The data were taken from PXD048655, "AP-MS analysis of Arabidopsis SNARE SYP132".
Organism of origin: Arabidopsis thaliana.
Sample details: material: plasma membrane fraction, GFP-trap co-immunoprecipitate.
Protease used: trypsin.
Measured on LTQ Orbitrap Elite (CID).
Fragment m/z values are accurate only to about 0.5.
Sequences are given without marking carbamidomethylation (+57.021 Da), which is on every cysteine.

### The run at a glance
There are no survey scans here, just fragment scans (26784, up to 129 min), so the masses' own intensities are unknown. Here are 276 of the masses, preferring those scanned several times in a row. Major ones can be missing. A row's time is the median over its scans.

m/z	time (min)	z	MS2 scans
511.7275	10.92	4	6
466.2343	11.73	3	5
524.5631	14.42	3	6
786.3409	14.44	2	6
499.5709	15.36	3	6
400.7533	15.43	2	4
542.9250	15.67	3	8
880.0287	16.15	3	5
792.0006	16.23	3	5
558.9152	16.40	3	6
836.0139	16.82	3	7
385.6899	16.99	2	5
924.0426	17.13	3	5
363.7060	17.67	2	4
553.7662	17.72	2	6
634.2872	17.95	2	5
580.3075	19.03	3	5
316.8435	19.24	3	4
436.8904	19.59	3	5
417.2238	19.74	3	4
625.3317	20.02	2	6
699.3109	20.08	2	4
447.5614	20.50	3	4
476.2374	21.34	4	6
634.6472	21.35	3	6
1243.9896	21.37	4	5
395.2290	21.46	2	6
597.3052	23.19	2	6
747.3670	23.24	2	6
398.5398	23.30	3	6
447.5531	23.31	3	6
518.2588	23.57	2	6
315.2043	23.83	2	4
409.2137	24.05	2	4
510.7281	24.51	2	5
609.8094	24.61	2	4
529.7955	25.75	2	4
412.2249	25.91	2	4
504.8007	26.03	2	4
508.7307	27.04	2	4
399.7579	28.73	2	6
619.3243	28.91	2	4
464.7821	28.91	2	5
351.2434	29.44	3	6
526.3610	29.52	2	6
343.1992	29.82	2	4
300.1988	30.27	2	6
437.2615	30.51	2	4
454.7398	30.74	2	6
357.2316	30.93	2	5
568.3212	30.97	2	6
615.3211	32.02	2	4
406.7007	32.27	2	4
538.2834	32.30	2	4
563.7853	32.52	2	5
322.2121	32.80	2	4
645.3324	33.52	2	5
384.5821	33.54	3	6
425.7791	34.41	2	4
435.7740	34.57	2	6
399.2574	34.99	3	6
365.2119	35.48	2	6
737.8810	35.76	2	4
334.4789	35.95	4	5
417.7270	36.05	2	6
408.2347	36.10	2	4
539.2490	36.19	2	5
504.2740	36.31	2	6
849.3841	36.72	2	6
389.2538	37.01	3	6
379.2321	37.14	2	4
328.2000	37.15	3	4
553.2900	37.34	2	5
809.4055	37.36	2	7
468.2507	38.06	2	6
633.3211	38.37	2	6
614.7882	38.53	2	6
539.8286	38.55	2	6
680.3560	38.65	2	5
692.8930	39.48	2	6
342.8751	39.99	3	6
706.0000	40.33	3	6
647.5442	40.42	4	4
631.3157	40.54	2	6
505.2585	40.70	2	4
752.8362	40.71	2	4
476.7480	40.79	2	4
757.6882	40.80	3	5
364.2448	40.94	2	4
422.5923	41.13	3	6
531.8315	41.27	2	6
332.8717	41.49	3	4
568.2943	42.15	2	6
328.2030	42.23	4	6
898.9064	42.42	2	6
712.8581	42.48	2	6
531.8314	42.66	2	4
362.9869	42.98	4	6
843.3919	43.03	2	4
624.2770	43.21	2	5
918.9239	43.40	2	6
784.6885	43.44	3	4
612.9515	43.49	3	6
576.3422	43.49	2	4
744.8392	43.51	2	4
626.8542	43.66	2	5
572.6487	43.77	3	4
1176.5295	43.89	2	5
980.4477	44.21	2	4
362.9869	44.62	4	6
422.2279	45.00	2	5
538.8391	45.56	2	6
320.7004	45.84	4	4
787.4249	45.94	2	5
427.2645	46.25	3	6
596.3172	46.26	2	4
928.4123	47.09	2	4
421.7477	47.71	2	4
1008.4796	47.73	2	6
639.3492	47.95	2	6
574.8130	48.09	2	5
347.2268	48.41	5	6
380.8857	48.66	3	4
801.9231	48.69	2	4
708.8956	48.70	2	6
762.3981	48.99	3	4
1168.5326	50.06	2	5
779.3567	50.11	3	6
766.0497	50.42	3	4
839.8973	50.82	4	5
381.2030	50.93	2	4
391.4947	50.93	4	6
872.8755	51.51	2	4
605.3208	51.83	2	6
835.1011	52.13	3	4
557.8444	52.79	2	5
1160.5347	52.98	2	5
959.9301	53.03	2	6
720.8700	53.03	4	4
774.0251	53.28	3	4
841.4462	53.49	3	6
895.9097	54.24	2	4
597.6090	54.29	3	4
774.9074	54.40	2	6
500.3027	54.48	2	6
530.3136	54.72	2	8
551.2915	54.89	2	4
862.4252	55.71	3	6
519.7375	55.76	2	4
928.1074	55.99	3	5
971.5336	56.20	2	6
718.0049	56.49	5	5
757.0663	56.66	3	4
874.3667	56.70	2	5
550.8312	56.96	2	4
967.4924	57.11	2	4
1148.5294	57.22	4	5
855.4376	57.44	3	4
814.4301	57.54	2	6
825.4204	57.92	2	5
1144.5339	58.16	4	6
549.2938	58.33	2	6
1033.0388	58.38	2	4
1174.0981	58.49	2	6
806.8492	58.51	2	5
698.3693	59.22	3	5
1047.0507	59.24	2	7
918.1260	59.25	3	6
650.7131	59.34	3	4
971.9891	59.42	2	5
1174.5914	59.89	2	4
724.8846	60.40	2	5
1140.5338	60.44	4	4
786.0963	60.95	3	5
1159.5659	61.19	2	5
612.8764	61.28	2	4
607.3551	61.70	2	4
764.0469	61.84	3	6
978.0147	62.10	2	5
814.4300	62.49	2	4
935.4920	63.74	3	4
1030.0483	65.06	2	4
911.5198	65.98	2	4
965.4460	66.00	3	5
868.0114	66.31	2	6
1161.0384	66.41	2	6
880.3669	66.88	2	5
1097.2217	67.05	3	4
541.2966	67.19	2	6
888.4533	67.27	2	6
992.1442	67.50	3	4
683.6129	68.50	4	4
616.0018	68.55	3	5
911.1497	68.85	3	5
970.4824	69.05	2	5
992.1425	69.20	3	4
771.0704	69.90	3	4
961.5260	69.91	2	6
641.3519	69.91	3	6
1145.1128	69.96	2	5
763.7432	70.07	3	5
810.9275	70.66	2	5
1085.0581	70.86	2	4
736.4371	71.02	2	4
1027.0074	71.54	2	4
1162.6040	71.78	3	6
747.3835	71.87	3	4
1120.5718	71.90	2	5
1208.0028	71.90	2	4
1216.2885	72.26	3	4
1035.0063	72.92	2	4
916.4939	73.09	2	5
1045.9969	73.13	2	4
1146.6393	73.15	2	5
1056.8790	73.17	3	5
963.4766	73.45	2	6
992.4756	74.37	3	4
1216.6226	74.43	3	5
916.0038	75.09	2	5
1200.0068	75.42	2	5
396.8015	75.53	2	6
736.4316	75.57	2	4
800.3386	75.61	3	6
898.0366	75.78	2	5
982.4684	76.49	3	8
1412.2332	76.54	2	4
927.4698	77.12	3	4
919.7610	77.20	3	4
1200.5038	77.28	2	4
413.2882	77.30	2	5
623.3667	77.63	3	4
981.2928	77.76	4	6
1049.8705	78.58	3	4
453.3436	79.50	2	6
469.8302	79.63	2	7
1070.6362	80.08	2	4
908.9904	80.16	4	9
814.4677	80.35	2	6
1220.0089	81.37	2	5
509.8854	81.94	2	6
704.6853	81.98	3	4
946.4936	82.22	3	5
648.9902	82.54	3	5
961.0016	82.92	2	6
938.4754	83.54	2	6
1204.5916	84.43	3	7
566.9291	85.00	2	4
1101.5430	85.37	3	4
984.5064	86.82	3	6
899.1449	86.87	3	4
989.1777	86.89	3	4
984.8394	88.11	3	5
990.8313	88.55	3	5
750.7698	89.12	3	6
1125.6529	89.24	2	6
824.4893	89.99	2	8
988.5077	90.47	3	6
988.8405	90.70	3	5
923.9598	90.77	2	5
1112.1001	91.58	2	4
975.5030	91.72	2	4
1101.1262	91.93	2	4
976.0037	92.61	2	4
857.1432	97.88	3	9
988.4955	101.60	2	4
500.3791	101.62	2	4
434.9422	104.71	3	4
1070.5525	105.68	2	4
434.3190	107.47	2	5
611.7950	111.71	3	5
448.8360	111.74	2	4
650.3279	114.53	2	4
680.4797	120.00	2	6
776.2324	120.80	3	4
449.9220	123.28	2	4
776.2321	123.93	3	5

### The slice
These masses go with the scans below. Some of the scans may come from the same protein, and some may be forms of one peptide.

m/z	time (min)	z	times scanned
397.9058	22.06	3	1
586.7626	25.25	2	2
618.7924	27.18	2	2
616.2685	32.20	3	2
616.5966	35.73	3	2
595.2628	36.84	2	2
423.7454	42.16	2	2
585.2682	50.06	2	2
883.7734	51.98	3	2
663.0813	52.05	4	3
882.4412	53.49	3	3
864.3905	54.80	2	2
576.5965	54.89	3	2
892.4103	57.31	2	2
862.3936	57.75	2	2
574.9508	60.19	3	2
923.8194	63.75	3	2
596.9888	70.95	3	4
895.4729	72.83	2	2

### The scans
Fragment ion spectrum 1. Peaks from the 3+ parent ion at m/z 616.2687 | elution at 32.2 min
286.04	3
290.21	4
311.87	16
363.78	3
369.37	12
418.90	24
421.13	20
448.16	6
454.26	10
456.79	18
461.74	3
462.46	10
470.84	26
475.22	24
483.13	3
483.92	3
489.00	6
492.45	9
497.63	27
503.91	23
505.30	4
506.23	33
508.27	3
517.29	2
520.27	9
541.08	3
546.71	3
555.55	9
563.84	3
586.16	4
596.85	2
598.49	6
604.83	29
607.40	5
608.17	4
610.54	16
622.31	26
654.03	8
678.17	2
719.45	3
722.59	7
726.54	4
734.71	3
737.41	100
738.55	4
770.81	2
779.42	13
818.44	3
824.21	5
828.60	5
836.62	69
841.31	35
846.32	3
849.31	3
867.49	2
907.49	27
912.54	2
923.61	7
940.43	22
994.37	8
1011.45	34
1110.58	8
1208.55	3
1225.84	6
Top hit: CENHNADVAVDFYHR
Confidence: confident
Fragment annotation: 290.21 = b2, 311.87 = y4^2, 363.78 = b6^2, 369.37 = y5^2, 418.90 = y6^2, 421.13 = b7^2, 454.26 = y7^2, 461.74 = b8-H2O^2, 470.84 = b8^2, 475.22 = y3, 503.91 = y8^2, 506.23 = b9^2, 520.27 = y13^3, 596.85 = y10^2, 610.54 = p-H2O^3, 622.31 = y4, 654.03 = y11^2, 719.45 = y5-H2O, 722.59 = y12^2, 737.41 = y5, 738.55 = y5+i, 779.42 = y13^2, 818.44 = y6-H2O, 836.62 = y6 or b14^2, 841.31 = b7, 907.49 = y7, 940.43 = b8, 994.37 = b9-NH3, 1011.45 = b9, 1110.58 = b10, 1208.55 = b11-NH3

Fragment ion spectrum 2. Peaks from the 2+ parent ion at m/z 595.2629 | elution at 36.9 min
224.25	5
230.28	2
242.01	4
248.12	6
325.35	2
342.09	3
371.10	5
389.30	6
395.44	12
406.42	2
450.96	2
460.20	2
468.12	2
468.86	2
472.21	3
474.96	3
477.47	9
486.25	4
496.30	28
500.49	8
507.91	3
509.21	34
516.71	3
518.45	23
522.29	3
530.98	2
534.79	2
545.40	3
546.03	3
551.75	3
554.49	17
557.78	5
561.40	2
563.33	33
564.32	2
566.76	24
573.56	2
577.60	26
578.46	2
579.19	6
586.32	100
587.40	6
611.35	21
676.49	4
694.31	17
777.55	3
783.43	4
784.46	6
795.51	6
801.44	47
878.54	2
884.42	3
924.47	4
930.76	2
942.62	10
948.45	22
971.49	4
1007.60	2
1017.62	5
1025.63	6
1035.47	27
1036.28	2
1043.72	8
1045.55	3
Top hit: GPSM(+15.99)W(+3.99)DTFTK
Confidence: fairly confident
Fragment annotation: 224.25 = b3-H2O, 230.28 = y2-H2O, 248.12 = y2, 371.10 = b4-H2O, 389.30 = b4, 395.44 = y3, 496.30 = y4, 509.21 = y8-H2O^2, 518.45 = y8^2, 561.40 = b5-H2O, 566.76 = y9^2, 579.19 = b5, 586.32 = p-H2O^2, 611.35 = y5, 694.31 = b6, 783.43 = y6-H2O, 784.46 = y6-NH3, 795.51 = b7, 801.44 = y6, 924.47 = b8-H2O, 942.62 = b8, 948.45 = y7, 1017.62 = y8-H2O, 1035.47 = y8, 1036.28 = y8+i

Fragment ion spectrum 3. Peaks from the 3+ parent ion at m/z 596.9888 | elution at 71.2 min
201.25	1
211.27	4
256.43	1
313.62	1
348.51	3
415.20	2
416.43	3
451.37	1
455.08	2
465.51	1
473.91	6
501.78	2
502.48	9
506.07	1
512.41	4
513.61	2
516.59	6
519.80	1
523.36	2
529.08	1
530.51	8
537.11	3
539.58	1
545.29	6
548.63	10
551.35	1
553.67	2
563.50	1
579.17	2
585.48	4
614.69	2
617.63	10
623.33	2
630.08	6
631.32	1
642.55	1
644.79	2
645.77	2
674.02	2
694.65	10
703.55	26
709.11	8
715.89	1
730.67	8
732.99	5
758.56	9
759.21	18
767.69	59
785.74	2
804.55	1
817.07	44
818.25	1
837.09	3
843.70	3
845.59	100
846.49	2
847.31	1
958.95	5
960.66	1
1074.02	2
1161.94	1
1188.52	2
Top hit: VGVQFYHDLIDELLK
Confidence: confident
Fragment annotation: 416.43 = b7^2, 473.91 = b8^2, 502.48 = y4, 512.41 = y12^3, 530.51 = b9^2, 545.29 = y13^3, 548.63 = y9^2, 617.63 = y5, 630.08 = y10^2, 644.79 = b11^2, 694.65 = b6, 703.55 = y11^2, 709.11 = b12^2, 730.67 = y6, 758.56 = y12-H2O^2, 767.69 = y12^2, 817.07 = y13^2, 843.70 = y7, 845.59 = y14^2, 958.95 = y8

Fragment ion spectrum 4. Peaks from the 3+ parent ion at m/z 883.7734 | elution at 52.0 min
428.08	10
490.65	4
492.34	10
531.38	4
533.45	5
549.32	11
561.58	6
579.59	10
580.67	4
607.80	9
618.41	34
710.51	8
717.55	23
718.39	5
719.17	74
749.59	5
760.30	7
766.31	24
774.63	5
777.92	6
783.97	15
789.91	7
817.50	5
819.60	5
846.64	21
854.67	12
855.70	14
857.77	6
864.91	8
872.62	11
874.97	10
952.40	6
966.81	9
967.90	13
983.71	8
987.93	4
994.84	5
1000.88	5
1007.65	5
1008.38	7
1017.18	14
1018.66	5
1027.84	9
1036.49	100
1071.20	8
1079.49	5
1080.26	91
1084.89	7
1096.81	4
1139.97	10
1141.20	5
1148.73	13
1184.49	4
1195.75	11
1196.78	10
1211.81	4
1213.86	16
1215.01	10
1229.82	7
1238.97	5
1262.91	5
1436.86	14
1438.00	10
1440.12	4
Top hit: IGIAHSPAW(+3.99)FEPQDLEHVGGSIER
Confidence: fairly confident
Fragment annotation: 428.08 = y8^2, 492.34 = b5, 579.59 = b6, 580.67 = b6+i, 607.80 = b11^2, 618.41 = y6, 717.55 = y7, 718.39 = y7+i, 719.17 = y13^2, 774.63 = y14-H2O^2, 854.67 = y8, 952.40 = y16^2, 983.71 = y9, 987.93 = y17^2, 1007.65 = b18-H2O^2, 1036.49 = y18^2, 1096.81 = y10, 1195.75 = b11-H2O, 1196.78 = b11-H2O+i, 1211.81 = y11, 1213.86 = b11, 1215.01 = b11+i, 1436.86 = y13, 1438.00 = y13+i

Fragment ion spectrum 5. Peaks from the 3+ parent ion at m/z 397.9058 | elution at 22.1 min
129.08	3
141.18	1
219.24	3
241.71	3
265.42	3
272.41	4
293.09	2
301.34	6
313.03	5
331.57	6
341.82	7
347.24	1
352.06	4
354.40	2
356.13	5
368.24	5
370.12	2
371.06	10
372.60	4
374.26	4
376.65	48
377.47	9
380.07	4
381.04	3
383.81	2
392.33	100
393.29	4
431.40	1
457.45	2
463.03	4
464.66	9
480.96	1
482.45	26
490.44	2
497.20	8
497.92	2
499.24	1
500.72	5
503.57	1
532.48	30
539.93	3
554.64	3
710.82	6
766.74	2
Top hit: KAIIM(+15.99)HPLPR
Confidence: confident
Fragment annotation: 272.41 = y2, 356.13 = b6^2, 383.81 = y6^2, 392.33 = p-H2O^3, 464.66 = y4-H2O, 482.45 = y4, 497.20 = y8^2, 532.48 = y9^2, 766.74 = y6

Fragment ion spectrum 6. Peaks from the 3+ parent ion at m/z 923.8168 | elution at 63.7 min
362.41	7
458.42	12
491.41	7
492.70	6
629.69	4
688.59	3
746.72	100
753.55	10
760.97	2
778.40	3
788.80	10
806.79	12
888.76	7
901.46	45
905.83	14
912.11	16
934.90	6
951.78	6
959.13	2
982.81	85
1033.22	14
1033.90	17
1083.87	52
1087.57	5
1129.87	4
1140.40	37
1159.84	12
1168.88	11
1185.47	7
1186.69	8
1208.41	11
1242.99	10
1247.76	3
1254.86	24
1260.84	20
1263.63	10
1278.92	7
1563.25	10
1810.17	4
Top hit: NEW(+3.99)GLTTYPLVPGHEIVGVVTEVGAK
Confidence: tentative
Fragment annotation: 491.41 = b4, 746.72 = y15^2, 806.79 = b7, 901.46 = y18^2, 951.78 = b8-H2O, 982.81 = y19^2, 1033.22 = y20^2, 1083.87 = y21^2 or b20^2, 1140.40 = y22^2, 1159.84 = y23-H2O^2, 1168.88 = y23^2, 1254.86 = y24-H2O^2, 1260.84 = b11-H2O, 1263.63 = y24^2, 1278.92 = b11

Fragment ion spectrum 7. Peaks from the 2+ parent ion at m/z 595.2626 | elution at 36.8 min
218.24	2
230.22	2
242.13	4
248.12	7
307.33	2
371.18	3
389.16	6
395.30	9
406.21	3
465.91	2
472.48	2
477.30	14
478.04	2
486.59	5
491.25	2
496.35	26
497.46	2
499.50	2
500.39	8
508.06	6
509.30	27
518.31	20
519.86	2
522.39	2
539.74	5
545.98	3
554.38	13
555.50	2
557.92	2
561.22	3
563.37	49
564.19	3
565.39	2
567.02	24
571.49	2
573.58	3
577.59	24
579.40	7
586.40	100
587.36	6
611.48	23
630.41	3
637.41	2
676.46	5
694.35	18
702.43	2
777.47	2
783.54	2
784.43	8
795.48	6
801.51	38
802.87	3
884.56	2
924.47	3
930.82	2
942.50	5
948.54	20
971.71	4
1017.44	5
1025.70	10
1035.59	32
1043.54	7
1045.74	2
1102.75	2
The same precursor as scan 2 and at about the same time. Shared peaks include scan 2's y3, y4, y5, y6, y7, y8, y8^2 and y9^2.
Top hit: GPSM(+15.99)W(+3.99)DTFTK
Confidence: fairly confident
Fragment annotation: 242.13 = b3, 371.18 = b4-H2O, 389.16 = b4, 395.30 = y3, 496.35 = y4, 497.46 = y4+i, 509.30 = y8-H2O^2, 518.31 = y8^2, 567.02 = y9^2, 579.40 = b5, 586.40 = p-H2O^2, 611.48 = y5, 676.46 = b6-H2O, 694.35 = b6, 783.54 = y6-H2O, 784.43 = y6-NH3, 795.48 = b7, 801.51 = y6, 924.47 = b8-H2O, 942.50 = b8, 948.54 = y7, 1035.59 = y8, 1043.54 = b9

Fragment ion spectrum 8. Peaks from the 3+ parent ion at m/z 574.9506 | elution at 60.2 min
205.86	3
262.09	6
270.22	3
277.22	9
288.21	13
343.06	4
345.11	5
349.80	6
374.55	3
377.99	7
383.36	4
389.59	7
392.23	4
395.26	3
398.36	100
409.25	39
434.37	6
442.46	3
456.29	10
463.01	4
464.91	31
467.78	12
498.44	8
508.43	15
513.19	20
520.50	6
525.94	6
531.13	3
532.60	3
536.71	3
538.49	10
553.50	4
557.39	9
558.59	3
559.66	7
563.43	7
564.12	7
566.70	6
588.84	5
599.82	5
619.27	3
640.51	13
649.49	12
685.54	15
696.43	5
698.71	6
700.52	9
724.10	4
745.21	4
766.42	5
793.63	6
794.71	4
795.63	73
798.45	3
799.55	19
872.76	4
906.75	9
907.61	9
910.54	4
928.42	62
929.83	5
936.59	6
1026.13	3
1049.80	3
Top hit: HWITFNEPW(+3.99)VFSR
Confidence: fairly confident
Fragment annotation: 398.36 = y6^2, 409.25 = y3, 463.01 = y7^2, 464.91 = b7^2, 508.43 = y4, 513.19 = b8^2, 538.49 = b4, 685.54 = b5, 700.52 = y11^2, 793.63 = y12^2, 795.63 = y6, 799.55 = b6, 907.61 = y7-NH3, 928.42 = b7

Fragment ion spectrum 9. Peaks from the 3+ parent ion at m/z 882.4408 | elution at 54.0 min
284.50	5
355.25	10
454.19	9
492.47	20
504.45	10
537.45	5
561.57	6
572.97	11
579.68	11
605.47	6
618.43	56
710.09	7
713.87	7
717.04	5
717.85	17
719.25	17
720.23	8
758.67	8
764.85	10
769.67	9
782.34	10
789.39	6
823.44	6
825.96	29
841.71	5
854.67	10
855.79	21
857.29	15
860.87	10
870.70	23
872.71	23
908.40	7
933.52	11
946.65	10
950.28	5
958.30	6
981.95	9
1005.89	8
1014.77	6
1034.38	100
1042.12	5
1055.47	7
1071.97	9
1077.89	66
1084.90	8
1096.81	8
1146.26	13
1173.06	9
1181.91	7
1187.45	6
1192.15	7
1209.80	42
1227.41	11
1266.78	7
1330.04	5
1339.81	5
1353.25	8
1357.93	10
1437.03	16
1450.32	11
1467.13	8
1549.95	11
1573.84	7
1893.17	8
Against scan 4, this peptide measures about 4.00 Da lighter. Shared peaks include scan 4's b5, b6, y6, y8, y10, y13 and y13^2. Moved by the same mass, divided by the ion's charge: scan 4's b11 to 1209.80, b11^2 to 605.47, y16^2 to 950.28, y18^2 to 1034.38.
Top hit: IGIAHSPAWFEPQDLEHVGGSIER
Confidence: confident
Fragment annotation: 284.50 = b3, 355.25 = b4, 492.47 = b5, 504.45 = y4, 579.68 = b6, 605.47 = b11^2, 618.43 = y6, 717.85 = b13^2 or y7, 719.25 = y13^2, 764.85 = y20^3, 825.96 = y22^3, 854.67 = y8, 857.29 = y15^2, 933.52 = b9, 950.28 = y16^2, 1005.89 = b18-H2O^2, 1014.77 = b18^2, 1034.38 = y18^2, 1071.97 = b20^2, 1077.89 = y19^2, 1096.81 = y10, 1146.26 = y20^2, 1209.80 = b11, 1227.41 = b23-H2O^2, 1266.78 = y23^2, 1339.81 = y12, 1437.03 = y13, 1549.95 = b14

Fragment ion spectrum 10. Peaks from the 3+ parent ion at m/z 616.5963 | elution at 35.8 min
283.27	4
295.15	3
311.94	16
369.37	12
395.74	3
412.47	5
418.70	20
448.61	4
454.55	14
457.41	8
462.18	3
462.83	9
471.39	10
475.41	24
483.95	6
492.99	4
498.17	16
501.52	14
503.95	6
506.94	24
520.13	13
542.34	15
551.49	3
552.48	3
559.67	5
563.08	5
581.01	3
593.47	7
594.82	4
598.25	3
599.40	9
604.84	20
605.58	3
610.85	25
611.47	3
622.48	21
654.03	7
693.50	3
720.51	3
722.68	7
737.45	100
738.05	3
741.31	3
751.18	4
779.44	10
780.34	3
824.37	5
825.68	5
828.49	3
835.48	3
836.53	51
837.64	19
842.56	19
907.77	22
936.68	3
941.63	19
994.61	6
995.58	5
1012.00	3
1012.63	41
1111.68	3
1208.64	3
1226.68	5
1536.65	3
Against scan 1, this peptide measures about 0.98 Da heavier. Recurring here: scan 1's y4^2, y5, y5^2, y7, y7^2, y8^2, y11^2 and y12^2.
Top hit: CEN(+0.98)HNADVAVDFYHR
Confidence: leaning
Lower-ranked matches: CENHN(+0.98)ADVAVDFYHR - doubtful
Same sequence; the site is what is uncertain.
Fragment annotation for the leading candidate: 311.94 = y4^2, 369.37 = y5^2, 454.55 = y7^2, 457.41 = y3-H2O, 471.39 = b8^2, 475.41 = y3, 503.95 = y8^2, 506.94 = b9^2, 542.34 = b4, 604.84 = b11-H2O^2, 610.85 = p-H2O^3, 622.48 = y4, 654.03 = y11^2, 720.51 = y5-NH3, 722.68 = y12^2, 737.45 = y5, 824.37 = b7-H2O, 828.49 = b14-H2O^2, 836.53 = y6, 842.56 = b7, 907.77 = y7, 941.63 = b8, 994.61 = b9-H2O, 1012.63 = b9, 1111.68 = b10, 1208.64 = b11-H2O, 1226.68 = b11, 1536.65 = b13

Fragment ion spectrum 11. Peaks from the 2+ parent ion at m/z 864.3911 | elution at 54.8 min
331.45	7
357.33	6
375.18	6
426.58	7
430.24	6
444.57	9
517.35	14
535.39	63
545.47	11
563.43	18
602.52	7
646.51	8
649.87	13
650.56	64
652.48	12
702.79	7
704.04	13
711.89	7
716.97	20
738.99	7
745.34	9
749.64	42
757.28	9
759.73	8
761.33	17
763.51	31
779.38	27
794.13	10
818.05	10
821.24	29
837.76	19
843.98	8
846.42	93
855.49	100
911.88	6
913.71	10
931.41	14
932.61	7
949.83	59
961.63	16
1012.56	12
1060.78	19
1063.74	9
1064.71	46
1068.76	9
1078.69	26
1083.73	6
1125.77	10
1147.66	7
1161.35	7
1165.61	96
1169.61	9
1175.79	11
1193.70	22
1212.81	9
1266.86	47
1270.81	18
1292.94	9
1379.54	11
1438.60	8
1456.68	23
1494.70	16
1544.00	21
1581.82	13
Top hit: SPSW(+3.99)TTDSLVDWDSK
Confidence: fairly confident
Fragment annotation: 331.45 = y3-H2O, 517.35 = y4-H2O, 535.39 = y4, 545.47 = b5-H2O, 563.43 = b5, 646.51 = b6-H2O, 650.56 = y5, 749.64 = y6, 763.51 = y13-H2O^2, 779.38 = b7, 821.24 = y14^2, 855.49 = p-H2O^2, 949.83 = y8, 961.63 = b9-H2O, 1060.78 = b10-H2O, 1064.71 = y9, 1078.69 = b10, 1147.66 = y10-H2O, 1165.61 = y10, 1175.79 = b11-H2O, 1193.70 = b11, 1266.86 = y11, 1379.54 = b12, 1456.68 = y12, 1494.70 = b13, 1544.00 = y13, 1581.82 = b14

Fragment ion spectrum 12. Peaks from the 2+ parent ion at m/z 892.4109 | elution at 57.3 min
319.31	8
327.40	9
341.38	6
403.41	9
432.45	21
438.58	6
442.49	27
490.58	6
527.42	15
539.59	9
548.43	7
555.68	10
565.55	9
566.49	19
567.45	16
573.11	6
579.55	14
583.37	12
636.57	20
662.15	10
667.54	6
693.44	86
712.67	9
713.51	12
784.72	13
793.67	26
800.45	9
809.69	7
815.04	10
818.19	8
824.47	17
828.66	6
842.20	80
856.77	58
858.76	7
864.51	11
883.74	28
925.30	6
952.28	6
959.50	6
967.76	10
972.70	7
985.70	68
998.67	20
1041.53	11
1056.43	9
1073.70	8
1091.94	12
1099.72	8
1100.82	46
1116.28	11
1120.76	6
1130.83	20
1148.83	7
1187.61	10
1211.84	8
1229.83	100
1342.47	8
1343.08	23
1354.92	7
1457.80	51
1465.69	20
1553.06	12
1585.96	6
Top hit: TPQDLEDEYGGFLSGR
Confidence: confident
Fragment annotation: 319.31 = y3, 327.40 = b3, 432.45 = y4, 442.49 = b4, 527.42 = a5, 555.68 = b5, 579.55 = y5, 636.57 = y6, 667.54 = b6-NH3, 693.44 = y7, 784.72 = y14-H2O^2, 793.67 = y14^2, 842.20 = y15^2, 856.77 = y8, 883.74 = p-H2O^2, 967.76 = y9-H2O, 985.70 = y9, 1073.70 = b9-H2O, 1100.82 = y10, 1120.76 = a10, 1148.83 = b10, 1187.61 = b11-H2O, 1211.84 = y11-H2O, 1229.83 = y11, 1343.08 = y12, 1457.80 = y13, 1465.69 = b13, 1553.06 = b14, 1585.96 = y14

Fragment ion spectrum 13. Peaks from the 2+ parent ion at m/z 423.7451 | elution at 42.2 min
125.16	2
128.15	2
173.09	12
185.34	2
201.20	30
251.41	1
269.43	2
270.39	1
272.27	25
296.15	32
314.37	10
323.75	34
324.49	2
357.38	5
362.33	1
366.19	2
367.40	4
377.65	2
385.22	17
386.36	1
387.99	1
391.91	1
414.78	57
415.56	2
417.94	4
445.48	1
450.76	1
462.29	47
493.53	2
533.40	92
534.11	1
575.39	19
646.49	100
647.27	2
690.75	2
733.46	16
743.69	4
Top hit: LSIAW(+3.99)PR
Confidence: fairly confident
Fragment annotation: 173.09 = a2, 201.20 = b2, 272.27 = y2, 314.37 = b3, 323.75 = y5^2, 357.38 = a4, 385.22 = b4, 386.36 = b4+i, 414.78 = p-H2O^2, 462.29 = y3, 533.40 = y4, 575.39 = b5, 646.49 = y5, 733.46 = y6

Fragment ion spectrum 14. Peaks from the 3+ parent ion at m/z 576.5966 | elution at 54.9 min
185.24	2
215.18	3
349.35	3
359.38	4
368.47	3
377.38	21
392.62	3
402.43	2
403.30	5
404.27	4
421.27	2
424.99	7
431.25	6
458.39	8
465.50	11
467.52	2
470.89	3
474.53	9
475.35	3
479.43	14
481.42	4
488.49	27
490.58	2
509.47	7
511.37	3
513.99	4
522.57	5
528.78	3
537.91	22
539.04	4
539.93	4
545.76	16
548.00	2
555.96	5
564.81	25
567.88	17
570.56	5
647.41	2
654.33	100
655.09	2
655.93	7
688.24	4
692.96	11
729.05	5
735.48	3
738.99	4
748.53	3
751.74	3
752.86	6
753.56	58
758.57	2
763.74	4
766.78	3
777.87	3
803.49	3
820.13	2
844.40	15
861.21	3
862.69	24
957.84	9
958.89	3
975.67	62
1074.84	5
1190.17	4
Top hit: SPSWTTDSLVDW(+3.99)DSK
Confidence: leaning
Fragment annotation: 185.24 = b2, 349.35 = y3, 377.38 = y6^2, 458.39 = b4, 479.43 = b9-H2O^2, 488.49 = b9^2, 537.91 = b10^2, 654.33 = y5, 729.05 = y12^2, 735.48 = y6-H2O, 753.56 = y6, 844.40 = b8-H2O, 862.69 = b8, 975.67 = b9, 1074.84 = b10

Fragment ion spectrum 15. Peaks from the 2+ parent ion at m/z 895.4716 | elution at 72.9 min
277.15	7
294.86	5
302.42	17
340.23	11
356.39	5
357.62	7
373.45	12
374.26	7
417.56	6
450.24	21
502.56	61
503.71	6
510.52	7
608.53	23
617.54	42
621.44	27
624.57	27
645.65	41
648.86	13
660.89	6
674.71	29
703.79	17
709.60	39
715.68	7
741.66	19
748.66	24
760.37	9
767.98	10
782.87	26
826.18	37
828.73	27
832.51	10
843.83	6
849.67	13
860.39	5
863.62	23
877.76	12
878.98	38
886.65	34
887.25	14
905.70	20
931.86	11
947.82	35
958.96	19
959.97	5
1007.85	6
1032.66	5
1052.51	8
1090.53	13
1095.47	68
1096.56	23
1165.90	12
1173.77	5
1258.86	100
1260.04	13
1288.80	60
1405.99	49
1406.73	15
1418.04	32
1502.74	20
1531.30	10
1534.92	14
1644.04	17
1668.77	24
Compared with scan 3, the neutral mass is about 0.98 Da heavier. Shared peaks include that scan's b12^2, y4, y5, y7, y8, y11^2 and y12^2.
Top hit: VGVQ(+0.98)FYHDLIDELLK
Confidence: fairly confident
Fragment annotation: 356.39 = y3-NH3, 357.62 = a4, 373.45 = y3, 502.56 = y4, 503.71 = y4+i, 617.54 = y5, 703.79 = y11^2, 709.60 = b12^2, 767.98 = y12^2, 832.51 = b7, 843.83 = y7, 886.65 = p-H2O^2, 947.82 = b8, 958.96 = y8, 959.97 = y8+i, 1032.66 = a9, 1095.47 = y9, 1096.56 = y9+i, 1173.77 = b10, 1258.86 = y10, 1260.04 = y10+i, 1288.80 = b11, 1405.99 = y11, 1418.04 = b12, 1534.92 = y12, 1644.04 = b14

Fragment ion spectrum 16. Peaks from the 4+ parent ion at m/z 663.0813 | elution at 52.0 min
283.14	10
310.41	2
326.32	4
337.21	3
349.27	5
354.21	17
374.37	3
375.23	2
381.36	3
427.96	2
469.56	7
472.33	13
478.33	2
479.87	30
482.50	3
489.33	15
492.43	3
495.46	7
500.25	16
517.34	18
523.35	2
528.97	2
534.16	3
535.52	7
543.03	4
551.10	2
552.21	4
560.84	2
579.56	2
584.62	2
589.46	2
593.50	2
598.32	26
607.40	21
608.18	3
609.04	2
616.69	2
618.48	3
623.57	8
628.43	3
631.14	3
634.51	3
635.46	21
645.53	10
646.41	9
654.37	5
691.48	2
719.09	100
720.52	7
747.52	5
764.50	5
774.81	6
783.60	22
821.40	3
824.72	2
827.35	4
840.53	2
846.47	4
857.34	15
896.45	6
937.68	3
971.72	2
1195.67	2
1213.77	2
Top hit: IGIAHSPAW(+3.99)FEPQDLEHVGGSIER
Confidence: tentative
Fragment annotation: 337.21 = b4-H2O, 374.37 = b8^2, 479.87 = y13^3, 598.32 = b11-H2O^2, 607.40 = b11^2, 618.48 = y6, 635.46 = y16^3, 719.09 = y13^2, 747.52 = b8, 783.60 = y14^2, 857.34 = y15^2, 937.68 = b9, 1213.77 = b11

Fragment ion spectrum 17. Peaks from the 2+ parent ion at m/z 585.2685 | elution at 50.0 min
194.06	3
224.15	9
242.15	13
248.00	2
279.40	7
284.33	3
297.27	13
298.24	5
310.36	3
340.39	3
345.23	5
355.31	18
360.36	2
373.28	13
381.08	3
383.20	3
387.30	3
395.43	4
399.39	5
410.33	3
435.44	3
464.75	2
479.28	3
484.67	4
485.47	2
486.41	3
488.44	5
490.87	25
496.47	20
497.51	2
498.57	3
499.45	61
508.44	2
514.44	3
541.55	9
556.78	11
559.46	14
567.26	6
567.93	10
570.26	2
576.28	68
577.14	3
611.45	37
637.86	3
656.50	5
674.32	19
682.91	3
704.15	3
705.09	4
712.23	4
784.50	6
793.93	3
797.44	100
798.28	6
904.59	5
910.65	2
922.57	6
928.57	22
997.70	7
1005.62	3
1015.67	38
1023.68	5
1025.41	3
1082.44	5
Against scan 7, this peptide measures about 19.99 Da lighter. The peaks in common include that scan's b3, y3, y4 and y5. Moved by the same mass: that scan's b5 to 559.46, b6 to 674.32, b8 to 922.57, b9 to 1023.68, y7 to 928.57.
Top hit: GPSMWDTFTK
Confidence: confident
Fragment annotation: 224.15 = b3-H2O, 242.15 = b3, 297.27 = y5-H2O^2, 345.23 = a4, 355.31 = b4-H2O, 373.28 = b4, 395.43 = y3, 479.28 = y4-NH3, 496.47 = y4, 497.51 = y4+i, 499.45 = y8-H2O^2, 541.55 = b5-H2O, 556.78 = y9^2, 559.46 = b5, 576.28 = p-H2O^2, 611.45 = y5, 656.50 = b6-H2O, 674.32 = b6, 797.44 = y6, 798.28 = y6+i, 904.59 = b8-H2O, 910.65 = y7-H2O, 922.57 = b8, 928.57 = y7, 997.70 = y8-H2O, 1005.62 = b9-H2O, 1015.67 = y8, 1023.68 = b9

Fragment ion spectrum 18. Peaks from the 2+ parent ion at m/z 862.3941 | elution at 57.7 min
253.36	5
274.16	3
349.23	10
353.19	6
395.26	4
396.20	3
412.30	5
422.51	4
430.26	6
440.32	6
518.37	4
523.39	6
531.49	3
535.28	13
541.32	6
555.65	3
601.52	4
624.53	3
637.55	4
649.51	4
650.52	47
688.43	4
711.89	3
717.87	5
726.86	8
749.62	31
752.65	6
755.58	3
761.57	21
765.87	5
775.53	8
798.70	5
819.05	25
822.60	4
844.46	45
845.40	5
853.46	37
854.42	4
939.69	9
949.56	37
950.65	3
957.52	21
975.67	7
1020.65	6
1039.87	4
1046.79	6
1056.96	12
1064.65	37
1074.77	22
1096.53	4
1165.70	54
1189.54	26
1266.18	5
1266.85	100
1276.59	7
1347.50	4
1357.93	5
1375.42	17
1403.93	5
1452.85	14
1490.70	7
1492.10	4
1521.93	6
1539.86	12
Against scan 11, this peptide measures about 3.99 Da lighter. The peaks in common include scan 11's y4, y5, y6, y8, y9, y10 and y11. Moved by the same mass: scan 11's b7 to 775.53, b10 to 1074.77, b11 to 1189.54, b13 to 1490.70, y12 to 1452.85.
Top hit: SPSWTTDSLVDWDSK
Confidence: confident
Fragment annotation: 349.23 = y3, 430.26 = a4, 440.32 = b4-H2O, 518.37 = y4-NH3, 531.49 = a5, 535.28 = y4, 541.32 = b5-H2O, 650.52 = y5, 749.62 = y6, 761.57 = y13-H2O^2, 775.53 = b7, 819.05 = y14^2, 844.46 = b8-H2O, 845.40 = b8-H2O+i, 853.46 = p-H2O^2, 949.56 = y8, 950.65 = y8+i, 957.52 = b9-H2O, 975.67 = b9, 1064.65 = y9, 1074.77 = b10, 1165.70 = y10, 1189.54 = b11, 1266.85 = y11, 1357.93 = b12-H2O, 1452.85 = y12, 1490.70 = b13, 1521.93 = y13-H2O, 1539.86 = y13

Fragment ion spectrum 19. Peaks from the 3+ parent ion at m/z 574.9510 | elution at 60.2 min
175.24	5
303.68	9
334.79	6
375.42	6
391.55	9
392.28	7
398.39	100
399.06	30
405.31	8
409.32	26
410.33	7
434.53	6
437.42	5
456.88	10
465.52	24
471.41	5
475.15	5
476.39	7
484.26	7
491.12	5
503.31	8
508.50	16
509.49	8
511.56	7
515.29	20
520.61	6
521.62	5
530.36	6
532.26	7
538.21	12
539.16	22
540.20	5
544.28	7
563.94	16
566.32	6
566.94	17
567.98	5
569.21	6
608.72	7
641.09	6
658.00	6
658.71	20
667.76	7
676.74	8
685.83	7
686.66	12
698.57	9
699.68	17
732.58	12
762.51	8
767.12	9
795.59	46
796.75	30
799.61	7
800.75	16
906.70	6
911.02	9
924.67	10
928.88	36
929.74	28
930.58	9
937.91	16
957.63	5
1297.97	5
The same precursor as scan 8 and at about the same time. The peaks in common include scan 8's b6, y3, y4, y6 and y6^2.
Top hit: HWITFNEPW(+3.99)VFSR
Confidence: fairly confident
Fragment annotation: 175.24 = y1, 391.55 = b6-H2O^2, 398.39 = y6^2, 409.32 = y3, 410.33 = y3+i, 437.42 = b3, 508.50 = y4, 608.72 = b9^2, 658.00 = b10^2, 698.57 = y5, 795.59 = y6, 796.75 = y6+i, 799.61 = b6, 906.70 = y7-H2O, 924.67 = y7

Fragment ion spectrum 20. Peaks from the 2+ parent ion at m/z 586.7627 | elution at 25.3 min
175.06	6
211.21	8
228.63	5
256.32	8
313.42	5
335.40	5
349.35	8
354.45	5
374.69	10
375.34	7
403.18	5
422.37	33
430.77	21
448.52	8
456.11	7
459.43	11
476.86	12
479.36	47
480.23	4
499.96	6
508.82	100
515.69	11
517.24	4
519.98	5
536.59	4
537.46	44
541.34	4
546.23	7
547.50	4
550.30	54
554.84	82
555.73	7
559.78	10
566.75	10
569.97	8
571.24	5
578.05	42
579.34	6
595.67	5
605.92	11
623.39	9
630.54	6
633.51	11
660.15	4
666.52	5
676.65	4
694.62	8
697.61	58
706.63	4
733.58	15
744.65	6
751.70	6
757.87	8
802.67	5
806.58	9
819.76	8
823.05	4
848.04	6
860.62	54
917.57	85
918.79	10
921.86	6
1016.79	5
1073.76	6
Top hit: VGVGYM(+15.99)AGSCR
Confidence: confident
Fragment annotation: 256.32 = b3, 313.42 = b4, 335.40 = y2, 349.35 = y6^2, 422.37 = y3, 430.77 = y7^2, 448.52 = a5, 459.43 = y8^2, 479.36 = y4, 480.23 = y4+i, 508.82 = y9^2, 537.46 = y10^2, 550.30 = y5, 578.05 = p-H2O^2, 623.39 = b6, 666.52 = a7, 694.62 = b7, 697.61 = y6, 733.58 = b8-H2O, 751.70 = b8, 860.62 = y7, 917.57 = y8, 1016.79 = y9, 1073.76 = y10

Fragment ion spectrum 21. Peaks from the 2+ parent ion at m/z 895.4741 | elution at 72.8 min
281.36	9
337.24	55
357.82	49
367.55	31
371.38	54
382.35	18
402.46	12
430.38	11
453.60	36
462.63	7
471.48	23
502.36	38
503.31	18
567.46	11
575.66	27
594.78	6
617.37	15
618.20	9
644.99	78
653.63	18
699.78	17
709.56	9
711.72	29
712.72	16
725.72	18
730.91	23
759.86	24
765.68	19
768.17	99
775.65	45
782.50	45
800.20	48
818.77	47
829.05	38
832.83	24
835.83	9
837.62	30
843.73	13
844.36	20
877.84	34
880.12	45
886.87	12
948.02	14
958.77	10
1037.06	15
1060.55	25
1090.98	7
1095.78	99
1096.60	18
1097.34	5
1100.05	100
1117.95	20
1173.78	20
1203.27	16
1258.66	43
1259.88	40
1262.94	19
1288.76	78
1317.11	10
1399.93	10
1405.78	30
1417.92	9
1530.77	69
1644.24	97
The same precursor as scan 15 and at about the same time. The peaks in common include that scan's y4, y5, y7, y8, y9, y10, y11 and y12^2.
Top hit: VGVQ(+0.98)FYHDLIDELLK
Confidence: confident
Fragment annotation: 502.36 = y4, 617.37 = y5, 644.99 = b11^2, 709.56 = b12^2, 768.17 = y12^2, 843.73 = y7, 958.77 = y8, 1060.55 = b9, 1095.78 = y9, 1096.60 = y9+i, 1258.66 = y10, 1288.76 = b11, 1405.78 = y11, 1530.77 = b13

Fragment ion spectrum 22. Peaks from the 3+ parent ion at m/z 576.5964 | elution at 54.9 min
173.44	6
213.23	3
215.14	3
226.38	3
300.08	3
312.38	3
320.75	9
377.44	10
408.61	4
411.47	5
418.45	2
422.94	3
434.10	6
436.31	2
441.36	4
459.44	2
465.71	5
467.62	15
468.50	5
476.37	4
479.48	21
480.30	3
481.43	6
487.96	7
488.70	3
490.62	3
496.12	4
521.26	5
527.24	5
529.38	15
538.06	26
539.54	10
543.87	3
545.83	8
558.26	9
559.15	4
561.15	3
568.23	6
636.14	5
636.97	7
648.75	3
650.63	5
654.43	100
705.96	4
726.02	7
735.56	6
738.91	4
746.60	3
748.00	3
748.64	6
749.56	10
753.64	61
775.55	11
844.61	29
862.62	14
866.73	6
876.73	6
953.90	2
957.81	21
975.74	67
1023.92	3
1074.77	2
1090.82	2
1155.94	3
Relative to scan 18, the neutral mass is about 3.99 Da heavier. The peaks in common include that scan's b7, b9 and b10. Moved by the same mass: that scan's y4 to 539.54, y5 to 654.43, y6 to 753.64.
Top hit: SPSWTTDSLVDW(+3.99)DSK
Confidence: fairly confident
Fragment annotation: 377.44 = y6^2, 434.10 = y7^2, 479.48 = b9-H2O^2, 538.06 = b10^2, 539.54 = y4, 636.14 = y11^2, 654.43 = y5, 735.56 = y6-H2O, 753.64 = y6, 775.55 = b7, 844.61 = b8-H2O, 862.62 = b8, 866.73 = y7, 957.81 = b9-H2O, 975.74 = b9, 1074.77 = b10

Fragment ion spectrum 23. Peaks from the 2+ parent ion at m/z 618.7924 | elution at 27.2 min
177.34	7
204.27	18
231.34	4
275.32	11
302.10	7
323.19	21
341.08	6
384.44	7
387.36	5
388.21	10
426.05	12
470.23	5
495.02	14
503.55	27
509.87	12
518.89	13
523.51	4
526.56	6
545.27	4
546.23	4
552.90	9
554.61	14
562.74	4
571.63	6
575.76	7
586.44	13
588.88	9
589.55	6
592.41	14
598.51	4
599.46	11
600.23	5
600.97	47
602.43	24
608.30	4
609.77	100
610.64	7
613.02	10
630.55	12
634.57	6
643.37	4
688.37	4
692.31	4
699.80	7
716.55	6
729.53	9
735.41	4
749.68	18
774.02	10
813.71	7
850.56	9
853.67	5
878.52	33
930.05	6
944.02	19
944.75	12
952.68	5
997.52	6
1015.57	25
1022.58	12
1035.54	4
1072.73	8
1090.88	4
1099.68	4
Top hit: ETQEM(+15.99)VDLAGK
Confidence: confident
Fragment annotation: 204.27 = y2, 231.34 = b2, 275.32 = y3, 470.23 = b4-H2O, 495.02 = y9-H2O^2, 554.61 = y10^2, 602.43 = y6, 609.77 = p-H2O^2, 716.55 = b6-H2O, 878.52 = y8, 1015.57 = b9-H2O

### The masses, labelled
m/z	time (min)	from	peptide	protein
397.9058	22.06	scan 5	KAIIM(+15.99)HPLPR	PYRB
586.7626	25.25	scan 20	VGVGYM(+15.99)AGSCR	CAD7
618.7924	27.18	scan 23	ETQEM(+15.99)VDLAGK	CAD7
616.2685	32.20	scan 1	CENHNADVAVDFYHR	BGLU18
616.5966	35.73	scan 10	CEN(+0.98)HNADVAVDFYHR (site uncertain)	BGLU18
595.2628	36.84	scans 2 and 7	GPSM(+15.99)W(+3.99)DTFTK	BGLU18
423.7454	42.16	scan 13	LSIAW(+3.99)PR	BGLU18 (or a close relative)
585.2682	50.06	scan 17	GPSMWDTFTK	BGLU18
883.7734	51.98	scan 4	IGIAHSPAW(+3.99)FEPQDLEHVGGSIER	BGLU18
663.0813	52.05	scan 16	IGIAHSPAW(+3.99)FEPQDLEHVGGSIER (only a guess)	BGLU18, if the peptide is right
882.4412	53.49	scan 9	IGIAHSPAWFEPQDLEHVGGSIER	BGLU18
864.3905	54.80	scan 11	SPSW(+3.99)TTDSLVDWDSK	BGLU18
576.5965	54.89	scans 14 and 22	SPSWTTDSLVDW(+3.99)DSK	BGLU18
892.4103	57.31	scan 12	TPQDLEDEYGGFLSGR	BGLU18
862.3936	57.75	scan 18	SPSWTTDSLVDWDSK	BGLU18
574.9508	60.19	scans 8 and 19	HWITFNEPW(+3.99)VFSR	BGLU18 (or a close relative)
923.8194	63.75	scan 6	NEW(+3.99)GLTTYPLVPGHEIVGVVTEVGAK (only a guess)	CAD7, if the peptide is right
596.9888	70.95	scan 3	VGVQFYHDLIDELLK	BGLU18
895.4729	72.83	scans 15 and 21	VGVQ(+0.98)FYHDLIDELLK	BGLU18

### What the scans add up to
- Scans 1, 2, 3, 4, 7, 8, 9, 10, 11, 12, 13, 15, 17, 18, 19, 21 and 22: 8 peptides of Beta-D-glucopyranosyl abscisate beta-glucosidase (BGLU18, Q9SE50). These scans cover residues 69-78, 84-98, 116-122, 136-150, 164-179, 201-213, 275-298 and 365-379 of its 528 residues. 2 of the peptides could also come from a close relative. Scans 14 and 16 may belong here too.
- Scans 20 and 23: 2 peptides of Cinnamyl alcohol dehydrogenase 7 (CAD7, Q02971). These scans cover residues 90-100 and 304-314 of its 357 residues. Scan 6 may belong here too.